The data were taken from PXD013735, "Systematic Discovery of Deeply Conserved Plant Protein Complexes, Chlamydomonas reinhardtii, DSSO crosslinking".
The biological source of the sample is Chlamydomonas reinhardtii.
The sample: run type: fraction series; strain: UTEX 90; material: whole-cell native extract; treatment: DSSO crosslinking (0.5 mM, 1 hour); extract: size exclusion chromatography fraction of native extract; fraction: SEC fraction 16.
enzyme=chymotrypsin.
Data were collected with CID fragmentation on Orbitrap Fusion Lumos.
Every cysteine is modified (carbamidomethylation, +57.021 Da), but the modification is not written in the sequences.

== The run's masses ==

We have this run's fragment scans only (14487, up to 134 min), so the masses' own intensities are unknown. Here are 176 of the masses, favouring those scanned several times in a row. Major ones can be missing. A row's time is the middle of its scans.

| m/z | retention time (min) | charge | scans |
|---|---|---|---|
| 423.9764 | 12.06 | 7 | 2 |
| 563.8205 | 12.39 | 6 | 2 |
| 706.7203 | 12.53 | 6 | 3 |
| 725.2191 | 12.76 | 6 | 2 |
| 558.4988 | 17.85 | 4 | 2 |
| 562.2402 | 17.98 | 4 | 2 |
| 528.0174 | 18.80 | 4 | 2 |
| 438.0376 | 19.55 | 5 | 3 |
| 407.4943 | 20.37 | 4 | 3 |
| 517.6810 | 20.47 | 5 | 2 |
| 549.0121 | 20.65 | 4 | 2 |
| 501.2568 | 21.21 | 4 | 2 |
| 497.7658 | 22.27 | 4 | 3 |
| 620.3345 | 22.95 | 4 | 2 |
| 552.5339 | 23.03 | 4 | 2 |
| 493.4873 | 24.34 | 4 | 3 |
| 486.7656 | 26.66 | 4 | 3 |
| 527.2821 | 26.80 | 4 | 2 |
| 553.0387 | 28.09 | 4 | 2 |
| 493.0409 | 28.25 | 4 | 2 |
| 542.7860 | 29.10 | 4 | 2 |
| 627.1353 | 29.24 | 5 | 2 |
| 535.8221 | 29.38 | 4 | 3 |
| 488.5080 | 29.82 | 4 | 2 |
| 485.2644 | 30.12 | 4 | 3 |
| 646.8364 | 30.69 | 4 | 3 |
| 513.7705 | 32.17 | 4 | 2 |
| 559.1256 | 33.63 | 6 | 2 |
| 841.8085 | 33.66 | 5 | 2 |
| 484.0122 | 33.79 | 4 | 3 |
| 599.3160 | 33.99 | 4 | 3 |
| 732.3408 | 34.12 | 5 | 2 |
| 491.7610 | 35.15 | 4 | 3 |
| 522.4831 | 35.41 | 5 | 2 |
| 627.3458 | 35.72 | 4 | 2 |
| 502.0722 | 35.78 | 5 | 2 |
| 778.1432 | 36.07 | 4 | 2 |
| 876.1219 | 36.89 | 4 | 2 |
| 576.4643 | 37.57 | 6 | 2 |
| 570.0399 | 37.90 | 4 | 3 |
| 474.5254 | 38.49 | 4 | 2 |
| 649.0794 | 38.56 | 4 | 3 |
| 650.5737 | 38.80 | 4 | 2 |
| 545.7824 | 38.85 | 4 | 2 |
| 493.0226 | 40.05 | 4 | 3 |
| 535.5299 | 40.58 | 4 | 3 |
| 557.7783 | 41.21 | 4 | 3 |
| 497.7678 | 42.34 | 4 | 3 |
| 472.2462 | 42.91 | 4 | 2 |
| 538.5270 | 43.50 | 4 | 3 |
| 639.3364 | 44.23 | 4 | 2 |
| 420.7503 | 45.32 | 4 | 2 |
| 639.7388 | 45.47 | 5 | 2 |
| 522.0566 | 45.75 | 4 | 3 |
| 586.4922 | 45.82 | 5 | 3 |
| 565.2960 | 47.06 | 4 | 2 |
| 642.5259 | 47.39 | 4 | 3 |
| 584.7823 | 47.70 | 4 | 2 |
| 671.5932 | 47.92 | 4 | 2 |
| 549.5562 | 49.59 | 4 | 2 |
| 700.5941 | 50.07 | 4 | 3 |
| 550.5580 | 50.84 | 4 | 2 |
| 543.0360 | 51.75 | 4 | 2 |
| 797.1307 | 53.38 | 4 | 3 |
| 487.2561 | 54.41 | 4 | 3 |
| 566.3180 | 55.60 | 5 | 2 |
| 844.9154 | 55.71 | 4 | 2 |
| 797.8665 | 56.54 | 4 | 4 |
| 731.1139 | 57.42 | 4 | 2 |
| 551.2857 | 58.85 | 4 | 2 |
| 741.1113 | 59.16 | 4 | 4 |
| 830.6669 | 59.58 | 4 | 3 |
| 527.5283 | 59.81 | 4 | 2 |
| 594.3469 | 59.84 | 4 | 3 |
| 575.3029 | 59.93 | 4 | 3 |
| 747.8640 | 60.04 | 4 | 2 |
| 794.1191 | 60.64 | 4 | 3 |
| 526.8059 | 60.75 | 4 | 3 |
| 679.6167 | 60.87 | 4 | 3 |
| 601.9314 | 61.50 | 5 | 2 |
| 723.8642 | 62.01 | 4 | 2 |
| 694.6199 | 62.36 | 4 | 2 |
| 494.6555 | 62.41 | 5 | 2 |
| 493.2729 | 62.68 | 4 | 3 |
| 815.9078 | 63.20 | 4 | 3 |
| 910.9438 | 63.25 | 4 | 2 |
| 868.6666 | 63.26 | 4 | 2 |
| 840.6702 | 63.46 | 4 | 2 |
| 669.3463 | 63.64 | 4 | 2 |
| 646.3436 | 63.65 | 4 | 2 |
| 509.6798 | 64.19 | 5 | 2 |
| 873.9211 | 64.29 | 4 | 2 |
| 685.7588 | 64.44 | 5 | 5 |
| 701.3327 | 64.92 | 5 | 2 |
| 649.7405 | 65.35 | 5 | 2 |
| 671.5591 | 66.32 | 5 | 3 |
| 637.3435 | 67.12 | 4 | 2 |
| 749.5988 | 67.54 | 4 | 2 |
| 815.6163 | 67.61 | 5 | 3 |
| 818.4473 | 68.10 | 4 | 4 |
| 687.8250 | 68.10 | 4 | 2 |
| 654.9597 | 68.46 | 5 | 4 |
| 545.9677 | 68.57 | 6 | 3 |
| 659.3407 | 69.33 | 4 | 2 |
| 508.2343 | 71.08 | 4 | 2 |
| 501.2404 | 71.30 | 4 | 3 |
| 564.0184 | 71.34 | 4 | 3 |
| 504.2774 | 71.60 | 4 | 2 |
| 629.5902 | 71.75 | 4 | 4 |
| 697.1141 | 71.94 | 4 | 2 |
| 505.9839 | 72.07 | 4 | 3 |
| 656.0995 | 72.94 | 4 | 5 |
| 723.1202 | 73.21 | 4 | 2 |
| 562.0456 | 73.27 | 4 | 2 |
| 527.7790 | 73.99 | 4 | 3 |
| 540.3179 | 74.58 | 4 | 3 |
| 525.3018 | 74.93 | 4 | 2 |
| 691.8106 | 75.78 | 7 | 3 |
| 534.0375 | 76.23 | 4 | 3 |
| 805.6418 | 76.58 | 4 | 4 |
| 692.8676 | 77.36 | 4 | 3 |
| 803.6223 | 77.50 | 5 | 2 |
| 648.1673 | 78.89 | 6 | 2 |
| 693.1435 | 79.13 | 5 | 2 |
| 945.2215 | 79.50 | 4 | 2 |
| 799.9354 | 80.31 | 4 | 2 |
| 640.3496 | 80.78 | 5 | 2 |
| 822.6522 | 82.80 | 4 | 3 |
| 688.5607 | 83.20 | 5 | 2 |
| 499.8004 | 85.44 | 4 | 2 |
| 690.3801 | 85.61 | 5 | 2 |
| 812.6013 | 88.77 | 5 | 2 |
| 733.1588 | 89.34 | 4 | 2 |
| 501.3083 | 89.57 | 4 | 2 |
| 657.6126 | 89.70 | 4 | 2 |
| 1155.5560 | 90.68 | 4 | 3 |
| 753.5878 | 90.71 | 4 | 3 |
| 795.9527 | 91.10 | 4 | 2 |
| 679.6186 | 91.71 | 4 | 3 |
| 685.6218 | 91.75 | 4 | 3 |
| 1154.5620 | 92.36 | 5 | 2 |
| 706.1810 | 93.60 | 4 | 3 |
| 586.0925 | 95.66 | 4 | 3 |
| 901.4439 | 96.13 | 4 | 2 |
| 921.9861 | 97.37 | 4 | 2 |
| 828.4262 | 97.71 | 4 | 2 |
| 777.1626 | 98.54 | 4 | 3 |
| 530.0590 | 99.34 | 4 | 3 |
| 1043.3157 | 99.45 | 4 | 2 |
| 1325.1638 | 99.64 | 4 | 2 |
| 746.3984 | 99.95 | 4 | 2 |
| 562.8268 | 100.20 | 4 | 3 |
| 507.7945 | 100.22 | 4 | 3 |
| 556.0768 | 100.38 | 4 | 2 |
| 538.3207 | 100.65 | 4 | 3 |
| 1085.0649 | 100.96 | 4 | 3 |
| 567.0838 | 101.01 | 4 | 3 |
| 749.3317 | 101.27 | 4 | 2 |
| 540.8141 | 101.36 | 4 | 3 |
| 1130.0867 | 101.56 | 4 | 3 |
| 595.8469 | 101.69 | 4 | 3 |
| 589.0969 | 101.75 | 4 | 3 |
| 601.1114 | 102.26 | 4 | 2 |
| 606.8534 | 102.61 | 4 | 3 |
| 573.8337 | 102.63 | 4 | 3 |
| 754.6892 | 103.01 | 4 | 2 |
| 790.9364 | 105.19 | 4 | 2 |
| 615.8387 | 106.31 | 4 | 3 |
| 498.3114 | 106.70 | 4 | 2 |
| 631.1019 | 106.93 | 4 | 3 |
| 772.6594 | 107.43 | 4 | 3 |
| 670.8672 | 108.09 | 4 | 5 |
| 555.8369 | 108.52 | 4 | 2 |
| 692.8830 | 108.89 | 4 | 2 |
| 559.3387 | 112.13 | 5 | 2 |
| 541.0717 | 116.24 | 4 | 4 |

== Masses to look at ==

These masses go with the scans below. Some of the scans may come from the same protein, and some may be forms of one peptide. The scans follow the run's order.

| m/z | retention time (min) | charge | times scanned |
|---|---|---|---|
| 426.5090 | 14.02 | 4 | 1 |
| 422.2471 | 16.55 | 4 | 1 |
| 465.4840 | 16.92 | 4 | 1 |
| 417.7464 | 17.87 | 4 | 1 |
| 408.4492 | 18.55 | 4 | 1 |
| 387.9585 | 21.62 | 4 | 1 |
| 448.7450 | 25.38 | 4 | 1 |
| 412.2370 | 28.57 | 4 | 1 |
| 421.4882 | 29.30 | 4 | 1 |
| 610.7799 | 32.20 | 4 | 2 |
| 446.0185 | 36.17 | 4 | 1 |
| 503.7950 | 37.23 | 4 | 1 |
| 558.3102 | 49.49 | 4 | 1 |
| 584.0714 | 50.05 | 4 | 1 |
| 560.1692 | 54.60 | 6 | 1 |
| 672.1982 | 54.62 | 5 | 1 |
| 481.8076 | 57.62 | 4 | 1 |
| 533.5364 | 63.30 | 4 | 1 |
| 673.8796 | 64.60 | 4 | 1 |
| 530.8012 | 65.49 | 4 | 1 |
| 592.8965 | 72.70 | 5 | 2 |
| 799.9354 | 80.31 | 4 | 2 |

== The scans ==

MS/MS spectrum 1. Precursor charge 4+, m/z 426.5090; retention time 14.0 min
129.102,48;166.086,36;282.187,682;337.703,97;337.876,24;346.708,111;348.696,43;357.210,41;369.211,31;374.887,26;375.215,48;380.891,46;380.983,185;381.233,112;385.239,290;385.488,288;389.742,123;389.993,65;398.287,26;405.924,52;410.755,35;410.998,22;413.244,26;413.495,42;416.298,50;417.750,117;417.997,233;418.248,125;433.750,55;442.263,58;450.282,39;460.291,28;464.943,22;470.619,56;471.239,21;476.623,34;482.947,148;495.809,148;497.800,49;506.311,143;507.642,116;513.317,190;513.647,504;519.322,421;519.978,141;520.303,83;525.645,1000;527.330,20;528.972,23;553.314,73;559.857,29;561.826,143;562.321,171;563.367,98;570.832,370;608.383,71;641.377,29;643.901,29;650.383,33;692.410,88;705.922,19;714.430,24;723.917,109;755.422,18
Identified fragments: [(166.086, "y1 +F"), (450.282, "y3 +RK"), (563.367, "y4 +I"), (282.187, "y4 2+"), (692.410, "y5 +E"), (346.708, "y5 2+"), (410.755, "y6 2+ +K"), (460.291, "y7 2+ +V"), (495.809, "y8 2+ +A"), (559.857, "y9 2+ +K"), (608.383, "y10 2+ +P"), (405.924, "y10 3+"), (643.901, "y11 2+ +A"), (723.917, "y12 2+ +C"), (482.947, "y12 3+"), (525.645, "y13 3+ +K"), (129.102, "b2 2+ +KK"), (357.210, "b6 2+"), (442.263, "b8 2+ +AV"), (506.311, "b9 2+ +K"), (337.876, "b9 3+"), (570.832, "b10 2+ +E"), (380.891, "b10 3+"), (470.619, "b12 3+ +IR"), (513.317, "b13 3+ +K"), (337.703, "y5-H2O 2+"), (471.239, "b4-NH3"), (348.696, "b6-NH3 2+"), (433.750, "b8-NH3 2+"), (497.800, "b9-NH3 2+"), (561.826, "b10-H2O 2+"), (562.321, "b10-NH3 2+"), (398.287, "internal IRK"), (527.330, "internal KEIR")]
Hits:
1. KKCAPKAVKEIRKF (99%)
Protein: Large ribosomal subunit protein eL31 (RPL31, P45841)

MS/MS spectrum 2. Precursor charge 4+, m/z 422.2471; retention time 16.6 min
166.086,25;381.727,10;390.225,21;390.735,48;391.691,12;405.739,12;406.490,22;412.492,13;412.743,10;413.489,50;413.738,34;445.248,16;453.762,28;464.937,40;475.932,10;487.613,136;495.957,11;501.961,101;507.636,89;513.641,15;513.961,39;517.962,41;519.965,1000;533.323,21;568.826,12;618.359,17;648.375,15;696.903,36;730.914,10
Identified fragments: [(166.086, "y1 +F"), (390.735, "y7 2+"), (568.826, "y10 2+ +ARE"), (618.359, "y11 2+ +V"), (730.914, "y13 2+ +PQ"), (487.613, "y13 3+"), (519.965, "y14 3+ +P"), (390.225, "y14 4+"), (453.762, "b8 2+"), (507.636, "b14 3+"), (381.727, "y7-H2O 2+"), (445.248, "b8-NH3 2+")]
Hits:
1. KPPQVAREGTKKTVF (90%)
Protein: Eukaryotic translation initiation factor 2 subunit beta (CHLRE_12g531550v5, A0A2K3D4U8)

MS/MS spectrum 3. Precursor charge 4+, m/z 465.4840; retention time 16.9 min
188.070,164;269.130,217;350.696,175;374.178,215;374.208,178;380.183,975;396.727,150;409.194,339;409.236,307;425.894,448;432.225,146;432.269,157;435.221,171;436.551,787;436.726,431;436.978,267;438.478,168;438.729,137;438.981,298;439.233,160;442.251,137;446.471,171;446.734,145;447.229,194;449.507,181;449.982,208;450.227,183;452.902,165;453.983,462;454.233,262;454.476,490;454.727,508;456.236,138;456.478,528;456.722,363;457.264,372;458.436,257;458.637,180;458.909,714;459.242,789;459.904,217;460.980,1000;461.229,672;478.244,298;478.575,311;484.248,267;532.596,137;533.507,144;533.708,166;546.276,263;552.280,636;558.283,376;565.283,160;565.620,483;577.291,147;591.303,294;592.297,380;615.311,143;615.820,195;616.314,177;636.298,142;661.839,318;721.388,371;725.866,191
Identified fragments: [(721.388, "y6"), (374.208, "y9 3+ +RKD"), (661.839, "y11 2+ +SD"), (725.866, "y12 2+ +Q"), (484.248, "y12 3+"), (436.726, "y14 4+ +RH"), (409.194, "b3 +DRH"), (269.130, "b4 2+ +Q"), (380.183, "b9 3+"), (552.280, "b14 3+"), (460.980, "p-H2O 4+"), (461.229, "p-NH3 4+"), (436.978, "y14 4+ iso1")]
Hits:
1. DRHQSDRKDSIKTSW (90%)
Protein: Uncharacterized protein (CHLRE_06g289550v5, A8J2G4)

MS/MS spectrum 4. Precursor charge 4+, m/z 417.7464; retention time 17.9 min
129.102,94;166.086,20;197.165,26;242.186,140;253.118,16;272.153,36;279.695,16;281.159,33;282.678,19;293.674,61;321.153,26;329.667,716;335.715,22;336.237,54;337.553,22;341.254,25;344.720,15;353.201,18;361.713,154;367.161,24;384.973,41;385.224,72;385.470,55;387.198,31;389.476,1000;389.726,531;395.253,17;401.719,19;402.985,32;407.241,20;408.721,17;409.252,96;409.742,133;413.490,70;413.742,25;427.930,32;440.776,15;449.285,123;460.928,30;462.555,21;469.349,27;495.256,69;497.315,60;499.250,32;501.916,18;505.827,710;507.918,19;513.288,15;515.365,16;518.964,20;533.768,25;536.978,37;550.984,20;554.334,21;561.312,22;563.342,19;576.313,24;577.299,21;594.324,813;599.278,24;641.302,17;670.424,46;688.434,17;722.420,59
Identified fragments: [(515.365, "y4"), (336.237, "y5 2+ +R"), (505.827, "y8 2+ +PIE"), (337.553, "y8 3+"), (563.342, "y9 2+ +D"), (427.930, "y10 3+ +R"), (387.198, "b3 +RTE"), (272.153, "b4 2+ +R"), (329.667, "b5 2+ +D"), (460.928, "b11 3+"), (497.315, "y8-NH3 2+"), (554.334, "y9-H2O 2+"), (641.302, "b5-NH3"), (321.153, "b5-NH3 2+"), (413.490, "p-NH3 4+"), (413.742, "p-NH3 4+ iso1")]
Hits:
1. RTERDPIERVKRL (99%)
Protein: Pyruvate dehydrogenase E1 component subunit alpha (CHLRE_07g337650v5, A0A2K3DKC3)

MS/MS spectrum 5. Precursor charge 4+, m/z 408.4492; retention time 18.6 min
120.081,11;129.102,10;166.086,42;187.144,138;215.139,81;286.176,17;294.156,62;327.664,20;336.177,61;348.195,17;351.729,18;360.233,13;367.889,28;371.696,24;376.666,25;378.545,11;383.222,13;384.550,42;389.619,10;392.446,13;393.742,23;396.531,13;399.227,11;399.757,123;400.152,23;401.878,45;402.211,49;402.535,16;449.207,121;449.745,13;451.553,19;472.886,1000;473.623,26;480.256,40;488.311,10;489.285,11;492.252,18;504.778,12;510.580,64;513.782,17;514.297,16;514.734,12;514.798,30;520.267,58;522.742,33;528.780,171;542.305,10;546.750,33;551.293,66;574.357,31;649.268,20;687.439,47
Identified fragments: [(166.086, "y1 +F"), (294.156, "y5 2+"), (449.207, "y11 3+"), (472.886, "y12 3+ +A"), (510.580, "y13 3+ +L"), (215.139, "b2 +TL"), (286.176, "b3 +A"), (522.742, "b9 2+"), (187.144, "a2"), (392.446, "p-CH4SO 4+"), (120.081, "imm. F")]
Hits:
1. TLAPM(+15.99)RDQDGHARF (90%)
Protein: Phototropin (PHOT, Q8LPD9)

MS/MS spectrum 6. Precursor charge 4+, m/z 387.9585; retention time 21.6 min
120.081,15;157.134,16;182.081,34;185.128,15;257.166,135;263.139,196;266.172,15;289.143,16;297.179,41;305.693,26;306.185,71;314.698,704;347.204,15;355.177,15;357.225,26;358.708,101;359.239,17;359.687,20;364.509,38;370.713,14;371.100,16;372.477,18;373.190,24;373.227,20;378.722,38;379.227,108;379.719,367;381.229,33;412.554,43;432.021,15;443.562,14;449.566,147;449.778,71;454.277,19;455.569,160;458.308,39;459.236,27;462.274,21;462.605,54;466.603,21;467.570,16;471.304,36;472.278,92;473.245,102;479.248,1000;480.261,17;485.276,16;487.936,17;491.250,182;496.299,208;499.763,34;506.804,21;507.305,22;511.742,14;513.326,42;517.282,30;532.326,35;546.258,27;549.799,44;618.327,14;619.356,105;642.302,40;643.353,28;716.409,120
Identified fragments: [(359.239, "y3 +RAL"), (458.308, "y4 +V"), (485.276, "y8 2+"), (549.799, "y9 2+ +E"), (618.327, "y10 2+ +H"), (412.554, "y10 3+"), (455.569, "y11 3+ +E"), (479.248, "y12 3+ +A"), (185.128, "b2 +LA"), (289.143, "b7 3+"), (546.258, "b9 2+ +PE"), (364.509, "b9 3+"), (449.566, "b11 3+ +VR"), (473.245, "b12 3+ +A"), (359.687, "b6-H2O 2+"), (157.134, "a2")]
Hits:
1. LAEHEREPEVRAL (99%)
Protein: Uncharacterized protein (CHLRE_07g351000v5, A0A2K3DLB1)

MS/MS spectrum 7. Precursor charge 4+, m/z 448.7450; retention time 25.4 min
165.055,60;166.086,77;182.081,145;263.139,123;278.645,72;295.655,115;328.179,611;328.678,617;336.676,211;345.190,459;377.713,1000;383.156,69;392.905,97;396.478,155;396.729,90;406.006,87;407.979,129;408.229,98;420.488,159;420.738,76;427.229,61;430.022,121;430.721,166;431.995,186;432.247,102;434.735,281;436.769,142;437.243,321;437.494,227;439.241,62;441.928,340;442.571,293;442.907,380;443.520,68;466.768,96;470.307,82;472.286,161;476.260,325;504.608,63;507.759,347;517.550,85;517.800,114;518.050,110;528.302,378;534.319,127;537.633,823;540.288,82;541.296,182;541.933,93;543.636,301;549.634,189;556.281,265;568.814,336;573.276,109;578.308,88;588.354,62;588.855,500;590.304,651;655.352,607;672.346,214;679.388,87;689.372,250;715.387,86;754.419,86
Identified fragments: [(182.081, "y1 +Y"), (679.388, "y6"), (466.768, "y9 2+ +PGV"), (568.814, "y11 2+ +FG"), (328.678, "b5 2+"), (430.721, "b7 2+ +FG"), (507.759, "b9 2+ +PG"), (442.907, "b12 3+ +VGR"), (504.608, "b14 3+ +KG"), (537.633, "b15 3+ +V"), (263.139, "y2-H2O")]
Hits:
1. RREVDFGPGVGRKGVY (90%)
Protein: Saccharopine dehydrogenase NADP binding domain-containing protein (CHLRE_16g666050v5, A8JF72)

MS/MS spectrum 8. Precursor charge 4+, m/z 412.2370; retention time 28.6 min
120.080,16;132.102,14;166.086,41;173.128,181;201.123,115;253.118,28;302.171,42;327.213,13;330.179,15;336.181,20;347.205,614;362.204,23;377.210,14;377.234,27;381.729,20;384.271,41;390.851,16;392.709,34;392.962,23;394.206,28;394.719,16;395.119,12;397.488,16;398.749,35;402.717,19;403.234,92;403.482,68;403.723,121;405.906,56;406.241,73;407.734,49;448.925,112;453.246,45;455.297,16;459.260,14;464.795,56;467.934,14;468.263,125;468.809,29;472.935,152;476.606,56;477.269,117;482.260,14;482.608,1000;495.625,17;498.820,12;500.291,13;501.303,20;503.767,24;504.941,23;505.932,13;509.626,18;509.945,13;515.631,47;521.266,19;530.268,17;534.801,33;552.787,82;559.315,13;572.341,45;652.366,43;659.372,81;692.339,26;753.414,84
Identified fragments: [(166.086, "y1 +F"), (347.205, "y6 2+"), (453.246, "y8 2+ +PD"), (503.767, "y9 2+ +T"), (336.181, "y9 3+"), (448.925, "y12 3+ +PIK"), (482.608, "y13 3+ +T"), (515.631, "y14 3+ +V"), (201.123, "b2 +TV"), (302.171, "b3 +T"), (477.269, "b9 2+"), (468.263, "b9-H2O 2+"), (173.128, "a2"), (407.734, "p-H2O 4+"), (652.366, "internal PIKTPD"), (120.080, "imm. F")]
Hits:
1. TVTPIKTPDGRVSKF (99%)
Protein: Phototropin (PHOT, Q8LPD9)

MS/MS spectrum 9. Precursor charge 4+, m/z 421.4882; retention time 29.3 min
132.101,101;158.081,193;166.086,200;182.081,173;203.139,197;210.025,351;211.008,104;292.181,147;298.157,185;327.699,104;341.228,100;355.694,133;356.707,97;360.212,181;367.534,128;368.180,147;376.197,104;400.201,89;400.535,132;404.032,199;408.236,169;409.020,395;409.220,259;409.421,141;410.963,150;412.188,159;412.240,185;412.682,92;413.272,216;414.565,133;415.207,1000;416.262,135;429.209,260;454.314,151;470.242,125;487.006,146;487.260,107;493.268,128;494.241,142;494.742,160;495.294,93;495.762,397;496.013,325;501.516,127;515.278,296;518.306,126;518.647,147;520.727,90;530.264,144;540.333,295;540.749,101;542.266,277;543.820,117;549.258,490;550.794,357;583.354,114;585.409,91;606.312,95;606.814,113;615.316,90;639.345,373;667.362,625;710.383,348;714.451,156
Identified fragments: [(166.086, "y1 +F"), (515.278, "y10 2+"), (550.794, "y11 2+ +A"), (367.534, "y11 3+"), (615.316, "y12 2+ +E"), (341.228, "b3 +RAL"), (454.314, "b4 +I"), (583.354, "b5 +E"), (292.181, "b5 2+"), (327.699, "b6 2+ +A"), (518.306, "b10 2+"), (606.312, "y12-H2O 2+"), (606.814, "y12-H2O 2+ iso1")]
Hits:
1. RALIEAGARPAKPGEF (90%)
Protein: TrmE-type G domain-containing protein (CHLRE_16g681238v5, A0A2K3CVZ3)

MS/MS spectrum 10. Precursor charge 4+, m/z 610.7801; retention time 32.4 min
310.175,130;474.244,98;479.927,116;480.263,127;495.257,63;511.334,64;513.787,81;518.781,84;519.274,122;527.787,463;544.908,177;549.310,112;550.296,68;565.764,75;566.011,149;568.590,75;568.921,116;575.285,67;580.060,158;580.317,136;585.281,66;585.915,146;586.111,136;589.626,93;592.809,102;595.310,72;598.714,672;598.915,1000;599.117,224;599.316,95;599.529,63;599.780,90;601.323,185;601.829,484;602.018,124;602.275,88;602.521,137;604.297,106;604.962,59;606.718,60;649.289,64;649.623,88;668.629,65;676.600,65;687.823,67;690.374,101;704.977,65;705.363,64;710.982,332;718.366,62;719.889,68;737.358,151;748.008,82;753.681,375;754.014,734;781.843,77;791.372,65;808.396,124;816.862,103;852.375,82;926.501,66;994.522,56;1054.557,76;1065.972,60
Identified fragments: [(310.175, "y2 +KY"), (495.257, "y4 +GQ"), (737.358, "y6 +NQ"), (808.396, "y7 +A"), (585.281, "b10 2+"), (816.862, "b15 2+"), (544.908, "b15 3+"), (852.375, "b16 2+ +A"), (568.590, "b16 3+"), (649.289, "b18 3+ +NQ"), (1065.972, "b20 2+ +GQ"), (710.982, "b20 3+"), (753.681, "b21 3+ +K"), (791.372, "y7-NH3"), (568.921, "b16 3+ iso1"), (649.623, "b18 3+ iso1"), (754.014, "b21 3+ iso1")]
Hits:
1. KGEPHVCITM(+15.99)YGDGAANQGQKY (90%)
Protein: Pyruvate dehydrogenase E1 component subunit alpha (CHLRE_07g337650v5, A0A2K3DKC3)

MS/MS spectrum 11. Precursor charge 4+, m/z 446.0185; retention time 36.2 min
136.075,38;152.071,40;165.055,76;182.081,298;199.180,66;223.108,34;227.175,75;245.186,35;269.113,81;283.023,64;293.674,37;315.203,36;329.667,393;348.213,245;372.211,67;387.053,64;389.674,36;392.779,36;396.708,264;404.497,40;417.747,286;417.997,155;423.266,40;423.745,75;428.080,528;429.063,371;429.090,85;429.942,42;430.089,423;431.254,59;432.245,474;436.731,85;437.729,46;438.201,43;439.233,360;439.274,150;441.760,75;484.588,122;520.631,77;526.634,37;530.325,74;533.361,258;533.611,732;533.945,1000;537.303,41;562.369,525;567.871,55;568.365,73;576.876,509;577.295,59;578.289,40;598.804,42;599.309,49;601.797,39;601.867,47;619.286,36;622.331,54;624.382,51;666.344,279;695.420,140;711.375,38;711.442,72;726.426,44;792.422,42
Identified fragments: [(245.186, "y2 +LL"), (392.779, "y6 2+"), (562.369, "y9 2+ +PIE"), (329.667, "b5 2+"), (227.175, "y2-H2O"), (441.760, "p-NH3 4+")]
Hits:
1. RTERDPIERVKRLL (45%)
Protein: Pyruvate dehydrogenase E1 component subunit alpha (CHLRE_07g337650v5, A0A2K3DKC3), if the peptide is right

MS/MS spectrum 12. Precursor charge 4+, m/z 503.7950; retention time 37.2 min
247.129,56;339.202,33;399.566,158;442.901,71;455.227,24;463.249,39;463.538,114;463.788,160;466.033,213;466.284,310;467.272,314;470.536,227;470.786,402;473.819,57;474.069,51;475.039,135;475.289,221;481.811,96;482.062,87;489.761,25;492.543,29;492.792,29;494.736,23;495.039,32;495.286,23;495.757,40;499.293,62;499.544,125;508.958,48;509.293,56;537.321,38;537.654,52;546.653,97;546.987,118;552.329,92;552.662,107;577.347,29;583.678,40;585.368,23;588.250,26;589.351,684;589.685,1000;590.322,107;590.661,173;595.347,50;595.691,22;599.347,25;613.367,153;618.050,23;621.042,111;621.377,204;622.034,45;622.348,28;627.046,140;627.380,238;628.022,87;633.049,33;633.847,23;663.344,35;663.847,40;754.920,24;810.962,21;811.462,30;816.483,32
Identified fragments: [(247.129, "y2 +LD"), (816.483, "y7"), (467.272, "y12 3+"), (613.367, "b5"), (399.566, "b10 3+"), (508.958, "b13 3+ +SLQ"), (546.653, "b14 3+ +L"), (589.351, "b15 3+ +K"), (627.046, "b16 3+ +L"), (633.847, "b11-NH3 2+"), (810.962, "b14-NH3 2+"), (585.368, "a5"), (499.293, "p-H2O 4+"), (499.544, "p-NH3 4+"), (509.293, "b13 3+ iso1"), (546.987, "b14 3+ iso1"), (589.685, "b15 3+ iso1"), (627.380, "b16 3+ iso1"), (811.462, "b14-NH3 2+ iso1")]
Hits:
1. IITREGVRRDSLQLKLD (65%)
Protein: Proteasome subunit beta (CHLRE_26g756797v5, A0A2K3CN11), if the peptide is right

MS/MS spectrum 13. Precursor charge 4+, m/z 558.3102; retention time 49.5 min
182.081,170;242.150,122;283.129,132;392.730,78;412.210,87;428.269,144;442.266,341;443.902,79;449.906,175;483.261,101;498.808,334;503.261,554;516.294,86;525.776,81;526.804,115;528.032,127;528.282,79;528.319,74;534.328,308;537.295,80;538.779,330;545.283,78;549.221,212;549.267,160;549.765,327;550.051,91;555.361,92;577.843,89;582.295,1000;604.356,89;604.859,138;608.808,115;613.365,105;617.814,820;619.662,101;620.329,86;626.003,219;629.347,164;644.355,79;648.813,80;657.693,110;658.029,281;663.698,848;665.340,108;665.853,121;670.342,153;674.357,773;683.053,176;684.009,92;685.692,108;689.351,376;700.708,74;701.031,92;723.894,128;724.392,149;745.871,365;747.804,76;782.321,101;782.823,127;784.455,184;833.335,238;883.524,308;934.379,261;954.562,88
Identified fragments: [(503.261, "y9 2+"), (538.779, "y10 2+ +A"), (582.295, "y11 2+ +S"), (617.814, "y12 2+ +A"), (412.210, "y12 3+"), (674.357, "y13 2+ +I"), (449.906, "y13 3+"), (723.894, "y14 2+ +V"), (626.003, "y18 3+"), (663.698, "y19 3+ +L"), (242.150, "b2 +LQ"), (442.266, "b4 +LS"), (784.455, "b7 +DKV"), (392.730, "b7 2+"), (883.524, "b8 +V"), (498.808, "b9 2+ +I"), (534.328, "b10 2+ +A"), (577.843, "b11 2+ +S"), (613.365, "b12 2+ +A"), (608.808, "y12-H2O 2+"), (604.356, "b12-H2O 2+"), (724.392, "y14 2+ iso1")]
Hits:
1. LQLSDKVVIASAGM(+15.99)QADRKAL (90%)
Protein: Proteasome subunit beta (CHLRE_26g756797v5, A0A2K3CN11)

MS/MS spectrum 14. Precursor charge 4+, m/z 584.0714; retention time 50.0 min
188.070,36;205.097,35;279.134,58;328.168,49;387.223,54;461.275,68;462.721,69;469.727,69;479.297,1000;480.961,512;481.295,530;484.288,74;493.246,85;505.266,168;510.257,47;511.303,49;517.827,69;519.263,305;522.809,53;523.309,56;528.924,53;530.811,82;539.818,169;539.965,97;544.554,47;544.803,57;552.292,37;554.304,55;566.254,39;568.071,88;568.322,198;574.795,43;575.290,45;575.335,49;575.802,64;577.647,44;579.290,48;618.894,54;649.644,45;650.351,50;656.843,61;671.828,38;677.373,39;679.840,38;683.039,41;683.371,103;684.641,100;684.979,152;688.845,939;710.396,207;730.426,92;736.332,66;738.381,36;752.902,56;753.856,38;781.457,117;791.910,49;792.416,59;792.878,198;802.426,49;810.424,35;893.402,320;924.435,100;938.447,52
Identified fragments: [(205.097, "y1 +W"), (730.426, "y6"), (479.297, "y8 2+ +VK"), (480.961, "y12 3+"), (683.039, "y18 3+"), (544.554, "y19 4+ +K"), (893.402, "b9"), (574.795, "b11 2+ +VR"), (688.845, "b13 2+ +LD"), (738.381, "b14 2+ +V"), (802.426, "b15 2+ +K"), (677.373, "b19 3+"), (710.396, "b20 3+ +V"), (679.840, "b13-H2O 2+"), (568.071, "p-CH4SO 4+"), (484.288, "internal DVRL"), (481.295, "y12 3+ iso1"), (544.803, "y19 4+ iso1"), (568.322, "p-CH4SO 4+ iso1")]
Hits:
1. ASKVM(+15.99)GTSDVRLDVKLNKAVW (90%)
Protein: Large ribosomal subunit protein eL31 (RPL31, P45841)

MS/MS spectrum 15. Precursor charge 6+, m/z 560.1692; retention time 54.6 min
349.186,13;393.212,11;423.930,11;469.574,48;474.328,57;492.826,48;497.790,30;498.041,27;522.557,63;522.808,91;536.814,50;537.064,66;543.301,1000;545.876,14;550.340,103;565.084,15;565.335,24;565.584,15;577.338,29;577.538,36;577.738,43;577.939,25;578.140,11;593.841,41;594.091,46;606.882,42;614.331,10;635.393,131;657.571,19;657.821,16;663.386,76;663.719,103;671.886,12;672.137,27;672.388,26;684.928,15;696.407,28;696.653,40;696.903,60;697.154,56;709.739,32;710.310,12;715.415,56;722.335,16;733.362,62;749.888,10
Identified fragments: [(474.328, "y4"), (492.826, "y9 2+"), (550.340, "y10 2+ +D"), (606.882, "y11 2+ +I"), (635.393, "y12 2+ +G"), (423.930, "y12 3+"), (684.928, "y13 2+ +V"), (663.386, "b18 3+"), (696.407, "b19 3+ +V"), (715.415, "b20 3+ +G"), (663.719, "b18 3+ iso1")]
Hits:
1. VIHIERVSKDKKNGAVVNVGIDPSKVVITKL (60%)
Protein: Uncharacterized protein (CHLRE_01g040000v5, A8HMG7), if the peptide is right

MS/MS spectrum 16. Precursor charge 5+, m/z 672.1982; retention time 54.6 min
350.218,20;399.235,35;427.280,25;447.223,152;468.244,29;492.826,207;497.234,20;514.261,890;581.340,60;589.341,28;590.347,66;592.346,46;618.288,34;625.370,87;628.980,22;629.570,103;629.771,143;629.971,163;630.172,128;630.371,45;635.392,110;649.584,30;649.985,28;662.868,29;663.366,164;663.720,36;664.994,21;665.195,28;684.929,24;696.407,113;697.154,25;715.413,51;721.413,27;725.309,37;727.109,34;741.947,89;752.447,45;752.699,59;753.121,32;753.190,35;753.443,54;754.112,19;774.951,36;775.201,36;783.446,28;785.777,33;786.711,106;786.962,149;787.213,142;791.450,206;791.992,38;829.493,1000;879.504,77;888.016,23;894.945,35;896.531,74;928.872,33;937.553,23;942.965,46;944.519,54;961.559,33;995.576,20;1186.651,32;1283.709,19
Identified fragments: [(492.826, "y9 2+"), (635.392, "y12 2+ +GID"), (684.929, "y13 2+ +V"), (741.947, "y14 2+ +N"), (629.771, "y29 5+"), (350.218, "b3 +VIH"), (592.346, "b5 +IE"), (589.341, "b10 2+"), (774.951, "b13 2+ +KKN(+0.98)"), (663.720, "b18 3+"), (753.443, "b21 3+ +VGI"), (928.872, "b26 3+"), (896.531, "y18-NH3 2+"), (829.493, "b7-H2O"), (879.504, "b16-H2O 2+"), (399.235, "internal IER"), (629.971, "y29 5+ iso1"), (630.172, "y29 5+ iso2"), (630.371, "y29 5+ iso3")]
Hits:
1. VIHIERVSKDKKN(+0.98)GAVVNVGIDPSKVVITKL (55%)
2. VIHIERVSKDKKNGAVVN(+0.98)VGIDPSKVVITKL (20%)
Positional isomers that this scan does not fully resolve.
Protein: Uncharacterized protein (CHLRE_01g040000v5, A8HMG7), if the peptide is right

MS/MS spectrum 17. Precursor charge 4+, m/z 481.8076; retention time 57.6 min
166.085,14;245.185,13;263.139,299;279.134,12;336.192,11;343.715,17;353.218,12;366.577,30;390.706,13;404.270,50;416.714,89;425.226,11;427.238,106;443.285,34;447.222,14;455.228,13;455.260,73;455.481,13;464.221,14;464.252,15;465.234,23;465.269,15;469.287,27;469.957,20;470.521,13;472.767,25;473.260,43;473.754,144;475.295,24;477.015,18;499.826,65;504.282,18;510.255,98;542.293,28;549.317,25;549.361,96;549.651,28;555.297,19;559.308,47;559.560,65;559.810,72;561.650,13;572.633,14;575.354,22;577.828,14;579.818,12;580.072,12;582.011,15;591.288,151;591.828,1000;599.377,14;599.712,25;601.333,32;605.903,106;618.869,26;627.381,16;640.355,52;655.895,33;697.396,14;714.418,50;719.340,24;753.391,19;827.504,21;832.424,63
Identified fragments: [(443.285, "y8 2+"), (499.826, "y9 2+ +I"), (549.361, "y10 2+ +V"), (366.577, "y10 3+"), (605.903, "y11 2+ +L"), (404.270, "y11 3+"), (599.377, "y16 3+"), (504.282, "b4"), (601.333, "b5 +P"), (714.418, "b6 +I"), (827.504, "b7 +L"), (697.396, "b6-NH3"), (599.712, "y16 3+ iso1")]
Hits:
1. KVFEPILVIGRAKVKNL (90%)
Protein: Small ribosomal subunit protein uS9c (CHLRE_13g573351v5, A8HSU7)

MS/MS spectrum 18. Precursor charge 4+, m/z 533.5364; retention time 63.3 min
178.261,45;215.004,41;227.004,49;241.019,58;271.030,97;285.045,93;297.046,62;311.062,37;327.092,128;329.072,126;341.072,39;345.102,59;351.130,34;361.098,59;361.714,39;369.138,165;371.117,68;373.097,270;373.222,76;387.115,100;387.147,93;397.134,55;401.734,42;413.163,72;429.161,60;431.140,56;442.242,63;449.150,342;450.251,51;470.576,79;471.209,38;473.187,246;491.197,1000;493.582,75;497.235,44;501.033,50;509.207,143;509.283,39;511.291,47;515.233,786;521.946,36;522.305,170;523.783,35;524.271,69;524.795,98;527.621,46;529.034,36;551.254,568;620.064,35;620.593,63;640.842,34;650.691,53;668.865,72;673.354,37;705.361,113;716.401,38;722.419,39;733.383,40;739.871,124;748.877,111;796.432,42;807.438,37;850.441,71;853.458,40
Identified fragments: [(522.305, "y4"), (722.419, "y6 +SL"), (361.714, "y6 2+"), (511.291, "y9 2+ +AVE"), (673.354, "y19 3+"), (640.842, "b13 2+"), (705.361, "b14 2+ +E"), (470.576, "b14 3+"), (748.877, "b15 2+ +S"), (650.691, "b19 3+"), (739.871, "b15-H2O 2+"), (529.034, "p-H2O 4+")]
Hits:
1. IGGRDTPEGRAAVESLARLY (90%)
Protein: UDP-glucose 6-dehydrogenase (CHLRE_12g532450v5, A0A2K3D4X2)

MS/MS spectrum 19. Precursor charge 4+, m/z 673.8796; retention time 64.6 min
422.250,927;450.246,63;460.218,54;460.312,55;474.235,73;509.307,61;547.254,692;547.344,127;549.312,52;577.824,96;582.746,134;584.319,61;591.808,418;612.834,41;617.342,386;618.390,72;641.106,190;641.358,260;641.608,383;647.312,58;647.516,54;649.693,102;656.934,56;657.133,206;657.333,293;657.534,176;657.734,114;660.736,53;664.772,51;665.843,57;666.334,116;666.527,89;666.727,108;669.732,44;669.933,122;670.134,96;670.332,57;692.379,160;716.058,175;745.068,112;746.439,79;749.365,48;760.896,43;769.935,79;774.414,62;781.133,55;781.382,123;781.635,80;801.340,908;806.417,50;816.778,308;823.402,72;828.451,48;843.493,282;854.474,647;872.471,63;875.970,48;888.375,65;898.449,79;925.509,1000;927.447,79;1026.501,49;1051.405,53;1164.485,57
Identified fragments: [(460.312, "y4"), (547.344, "y5 +S"), (746.439, "y8 +GAA"), (843.493, "y9 +P"), (422.250, "y9 2+"), (577.824, "y12 2+ +PDV"), (769.935, "b14 2+"), (875.970, "b16 2+ +PD"), (584.319, "b16 3+"), (925.509, "b17 2+ +V"), (617.342, "b17 3+"), (649.693, "b18 3+ +P"), (692.379, "b20 3+ +GA"), (716.058, "b21 3+ +A"), (745.068, "b22 3+ +S"), (816.778, "b24 3+ +SK"), (854.474, "b25 3+ +L")]
Hits:
1. IDIRAIREKEASGVPDVPGAASSKLL (90%)
Protein: Calcium sensing receptor (CaS, Q75T33)

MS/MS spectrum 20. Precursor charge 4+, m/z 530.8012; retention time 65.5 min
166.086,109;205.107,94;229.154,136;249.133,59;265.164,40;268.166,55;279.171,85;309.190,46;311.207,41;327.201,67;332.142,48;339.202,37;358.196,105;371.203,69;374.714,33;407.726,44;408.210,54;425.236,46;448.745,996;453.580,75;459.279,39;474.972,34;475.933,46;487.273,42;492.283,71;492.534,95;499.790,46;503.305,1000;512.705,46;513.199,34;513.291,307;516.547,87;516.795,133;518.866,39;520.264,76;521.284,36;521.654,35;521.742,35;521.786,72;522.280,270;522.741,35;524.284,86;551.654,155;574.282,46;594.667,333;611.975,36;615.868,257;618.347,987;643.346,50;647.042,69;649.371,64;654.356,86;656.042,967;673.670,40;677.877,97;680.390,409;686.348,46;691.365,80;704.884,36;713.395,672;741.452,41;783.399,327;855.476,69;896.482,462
Identified fragments: [(686.348, "y6"), (407.726, "y7 2+ +K"), (551.654, "y15 3+"), (594.667, "y16 3+ +E"), (618.347, "y17 3+ +A"), (656.042, "y18 3+ +L"), (492.283, "y18 4+"), (516.547, "y19 4+ +P"), (268.166, "b3 +GPL"), (339.202, "b4 +A"), (647.042, "b19 3+"), (311.207, "a4"), (492.534, "y18 4+ iso1"), (516.795, "y19 4+ iso1")]
Hits:
1. GPLAEAVARELAKKGYGKVY (90%)
Protein: Calcium sensing receptor (CaS, Q75T33)

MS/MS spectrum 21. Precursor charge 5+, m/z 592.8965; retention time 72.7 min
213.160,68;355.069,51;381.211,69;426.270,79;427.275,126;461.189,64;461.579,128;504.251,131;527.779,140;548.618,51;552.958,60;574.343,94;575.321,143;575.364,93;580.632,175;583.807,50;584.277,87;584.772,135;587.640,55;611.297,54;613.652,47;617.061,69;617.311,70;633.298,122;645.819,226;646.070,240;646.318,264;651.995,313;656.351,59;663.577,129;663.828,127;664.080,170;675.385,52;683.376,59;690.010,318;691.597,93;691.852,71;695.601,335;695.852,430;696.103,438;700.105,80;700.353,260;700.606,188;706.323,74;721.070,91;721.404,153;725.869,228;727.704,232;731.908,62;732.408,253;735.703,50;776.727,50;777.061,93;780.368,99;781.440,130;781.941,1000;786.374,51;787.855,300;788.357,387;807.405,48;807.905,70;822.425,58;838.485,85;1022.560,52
Identified fragments: [(381.211, "y3 +AKY"), (633.298, "y5 +HD"), (780.368, "y6 +F"), (504.251, "y8 2+ +NL"), (611.297, "y10 2+ +VD"), (656.351, "b6"), (461.579, "b13 3+"), (580.632, "b16 3+ +LED"), (613.652, "b17 3+ +V"), (651.995, "b18 3+ +D"), (690.010, "b19 3+ +N"), (727.704, "b20 3+ +L"), (776.727, "b21 3+ +F"), (777.061, "b21 3+ iso1")]
Hits:
1. ARTNGRDAIVRGDLEDVDNLFHDAKY (90%)
Protein: RuvB-like helicase (CHLRE_09g414050v5, A8J4W8)

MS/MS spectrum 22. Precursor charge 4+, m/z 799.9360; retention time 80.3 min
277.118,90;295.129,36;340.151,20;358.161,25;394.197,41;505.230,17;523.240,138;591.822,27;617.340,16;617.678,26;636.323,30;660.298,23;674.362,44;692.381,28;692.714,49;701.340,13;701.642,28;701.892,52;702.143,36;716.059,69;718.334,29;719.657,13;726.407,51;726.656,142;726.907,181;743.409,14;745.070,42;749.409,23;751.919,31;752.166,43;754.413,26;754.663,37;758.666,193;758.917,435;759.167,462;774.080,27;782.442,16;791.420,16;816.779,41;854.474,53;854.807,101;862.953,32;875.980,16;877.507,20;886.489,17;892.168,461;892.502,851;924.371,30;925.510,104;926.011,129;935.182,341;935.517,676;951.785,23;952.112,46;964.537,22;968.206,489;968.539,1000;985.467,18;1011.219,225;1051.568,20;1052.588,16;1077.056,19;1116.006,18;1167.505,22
Against scan 19, the neutral mass is about 504.23 Da heavier. Shared peaks include that scan's b16 2+, b17 2+, b17 3+, b20 3+, b21 3+, b22 3+, b24 3+ and b25 3+. Moved by the same mass, divided by the ion's charge: that scan's y4 to 964.537 (y8 here), y5 to 1051.568 (y9 here), y9 2+ to 674.362 (y13 2+ here).
Identified fragments: [(295.129, "y2 +EF"), (394.197, "y3 +V"), (523.240, "y4 +E"), (636.323, "y5 +L"), (749.409, "y6 +L"), (877.507, "y7 +K"), (964.537, "y8 +S"), (1051.568, "y9 +S"), (674.362, "y13 2+"), (875.980, "b16 2+"), (925.510, "b17 2+ +V"), (617.340, "b17 3+"), (692.381, "b20 3+ +PGA"), (716.059, "b21 3+ +A"), (745.070, "b22 3+ +S"), (774.080, "b23 3+ +S"), (816.779, "b24 3+ +K"), (854.474, "b25 3+ +L"), (892.168, "b26 3+ +L"), (935.182, "b27 3+ +E"), (968.206, "b28 3+ +V"), (1011.219, "b29 3+ +E"), (277.118, "y2-H2O"), (505.230, "y4-H2O"), (340.151, "internal EVE-H2O"), (358.161, "internal EVE"), (617.678, "b17 3+ iso1"), (692.714, "b20 3+ iso1"), (854.807, "b25 3+ iso1"), (892.502, "b26 3+ iso1"), (926.011, "b17 2+ iso1"), (935.517, "b27 3+ iso1"), (968.539, "b28 3+ iso1")]
Hits:
1. IDIRAIREKEASGVPDVPGAASSKLLEVEF (90%)
Protein: Calcium sensing receptor (CaS, Q75T33)

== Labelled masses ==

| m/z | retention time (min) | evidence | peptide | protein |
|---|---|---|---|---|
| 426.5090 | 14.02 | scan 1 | KKCAPKAVKEIRKF | RPL31 |
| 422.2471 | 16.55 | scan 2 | KPPQVAREGTKKTVF | Eukaryotic translation initiation factor 2 subunit beta (A0A2K3D4U8) |
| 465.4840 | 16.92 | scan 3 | DRHQSDRKDSIKTSW | Uncharacterized protein (A8J2G4) |
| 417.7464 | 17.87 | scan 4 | RTERDPIERVKRL | Pyruvate dehydrogenase E1 component subunit alpha (A0A2K3DKC3) |
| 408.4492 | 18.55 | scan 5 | TLAPM(+15.99)RDQDGHARF | PHOT |
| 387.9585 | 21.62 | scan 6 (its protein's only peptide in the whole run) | LAEHEREPEVRAL | Uncharacterized protein (A0A2K3DLB1) (rests on one peptide) |
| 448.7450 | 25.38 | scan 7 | RREVDFGPGVGRKGVY | Saccharopine dehydrogenase NADP binding domain-containing protein (A8JF72) |
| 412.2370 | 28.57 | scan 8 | TVTPIKTPDGRVSKF | PHOT |
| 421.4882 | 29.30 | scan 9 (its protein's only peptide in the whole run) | RALIEAGARPAKPGEF | TrmE-type G domain-containing protein (A0A2K3CVZ3) (rests on one peptide) |
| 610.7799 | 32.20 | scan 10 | KGEPHVCITM(+15.99)YGDGAANQGQKY | Pyruvate dehydrogenase E1 component subunit alpha (A0A2K3DKC3) |
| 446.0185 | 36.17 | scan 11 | RTERDPIERVKRLL (only a guess) | Pyruvate dehydrogenase E1 component subunit alpha (A0A2K3DKC3), if the peptide is right |
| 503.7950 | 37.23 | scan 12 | IITREGVRRDSLQLKLD (uncertain) | Proteasome subunit beta (A0A2K3CN11), if the peptide is right |
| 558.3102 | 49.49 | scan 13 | LQLSDKVVIASAGM(+15.99)QADRKAL | Proteasome subunit beta (A0A2K3CN11) |
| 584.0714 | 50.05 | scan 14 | ASKVM(+15.99)GTSDVRLDVKLNKAVW | RPL31 |
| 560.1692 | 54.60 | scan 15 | VIHIERVSKDKKNGAVVNVGIDPSKVVITKL (uncertain) | Uncharacterized protein (A8HMG7), if the peptide is right |
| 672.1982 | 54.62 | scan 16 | VIHIERVSKDKKN(+0.98)GAVVNVGIDPSKVVITKL (uncertain) | Uncharacterized protein (A8HMG7), if the peptide is right |
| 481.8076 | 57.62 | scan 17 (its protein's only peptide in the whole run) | KVFEPILVIGRAKVKNL | Small ribosomal subunit protein uS9c (A8HSU7) (rests on one peptide) |
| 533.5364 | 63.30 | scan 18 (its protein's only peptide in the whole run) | IGGRDTPEGRAAVESLARLY | UDP-glucose 6-dehydrogenase (A0A2K3D4X2) (rests on one peptide) |
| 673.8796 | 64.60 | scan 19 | IDIRAIREKEASGVPDVPGAASSKLL | CaS |
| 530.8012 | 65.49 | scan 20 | GPLAEAVARELAKKGYGKVY | CaS |
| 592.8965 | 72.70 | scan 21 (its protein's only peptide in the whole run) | ARTNGRDAIVRGDLEDVDNLFHDAKY | RuvB-like helicase (A8J4W8) (rests on one peptide) |
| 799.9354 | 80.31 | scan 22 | IDIRAIREKEASGVPDVPGAASSKLLEVEF | CaS |

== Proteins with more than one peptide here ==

- Scans 1 and 14: 2 peptides of Large ribosomal subunit protein eL31 (RPL31, P45841). These scans cover residues 30-64 of its 116 residues.
- Scans 4 and 10: 2 peptides of Pyruvate dehydrogenase E1 component subunit alpha (CHLRE_07g337650v5, A0A2K3DKC3). These scans cover residues 186-207 and 312-324 of its 396 residues. Scan 11 may belong here too.
- Scans 5 and 8: 2 peptides of Phototropin (PHOT, Q8LPD9). These scans cover residues 102-116 and 295-308 of its 749 residues.
- Scans 19, 20 and 22: 3 peptides of Calcium sensing receptor (CaS, Q75T33). These scans cover residues 234-263 and 309-328 of its 378 residues.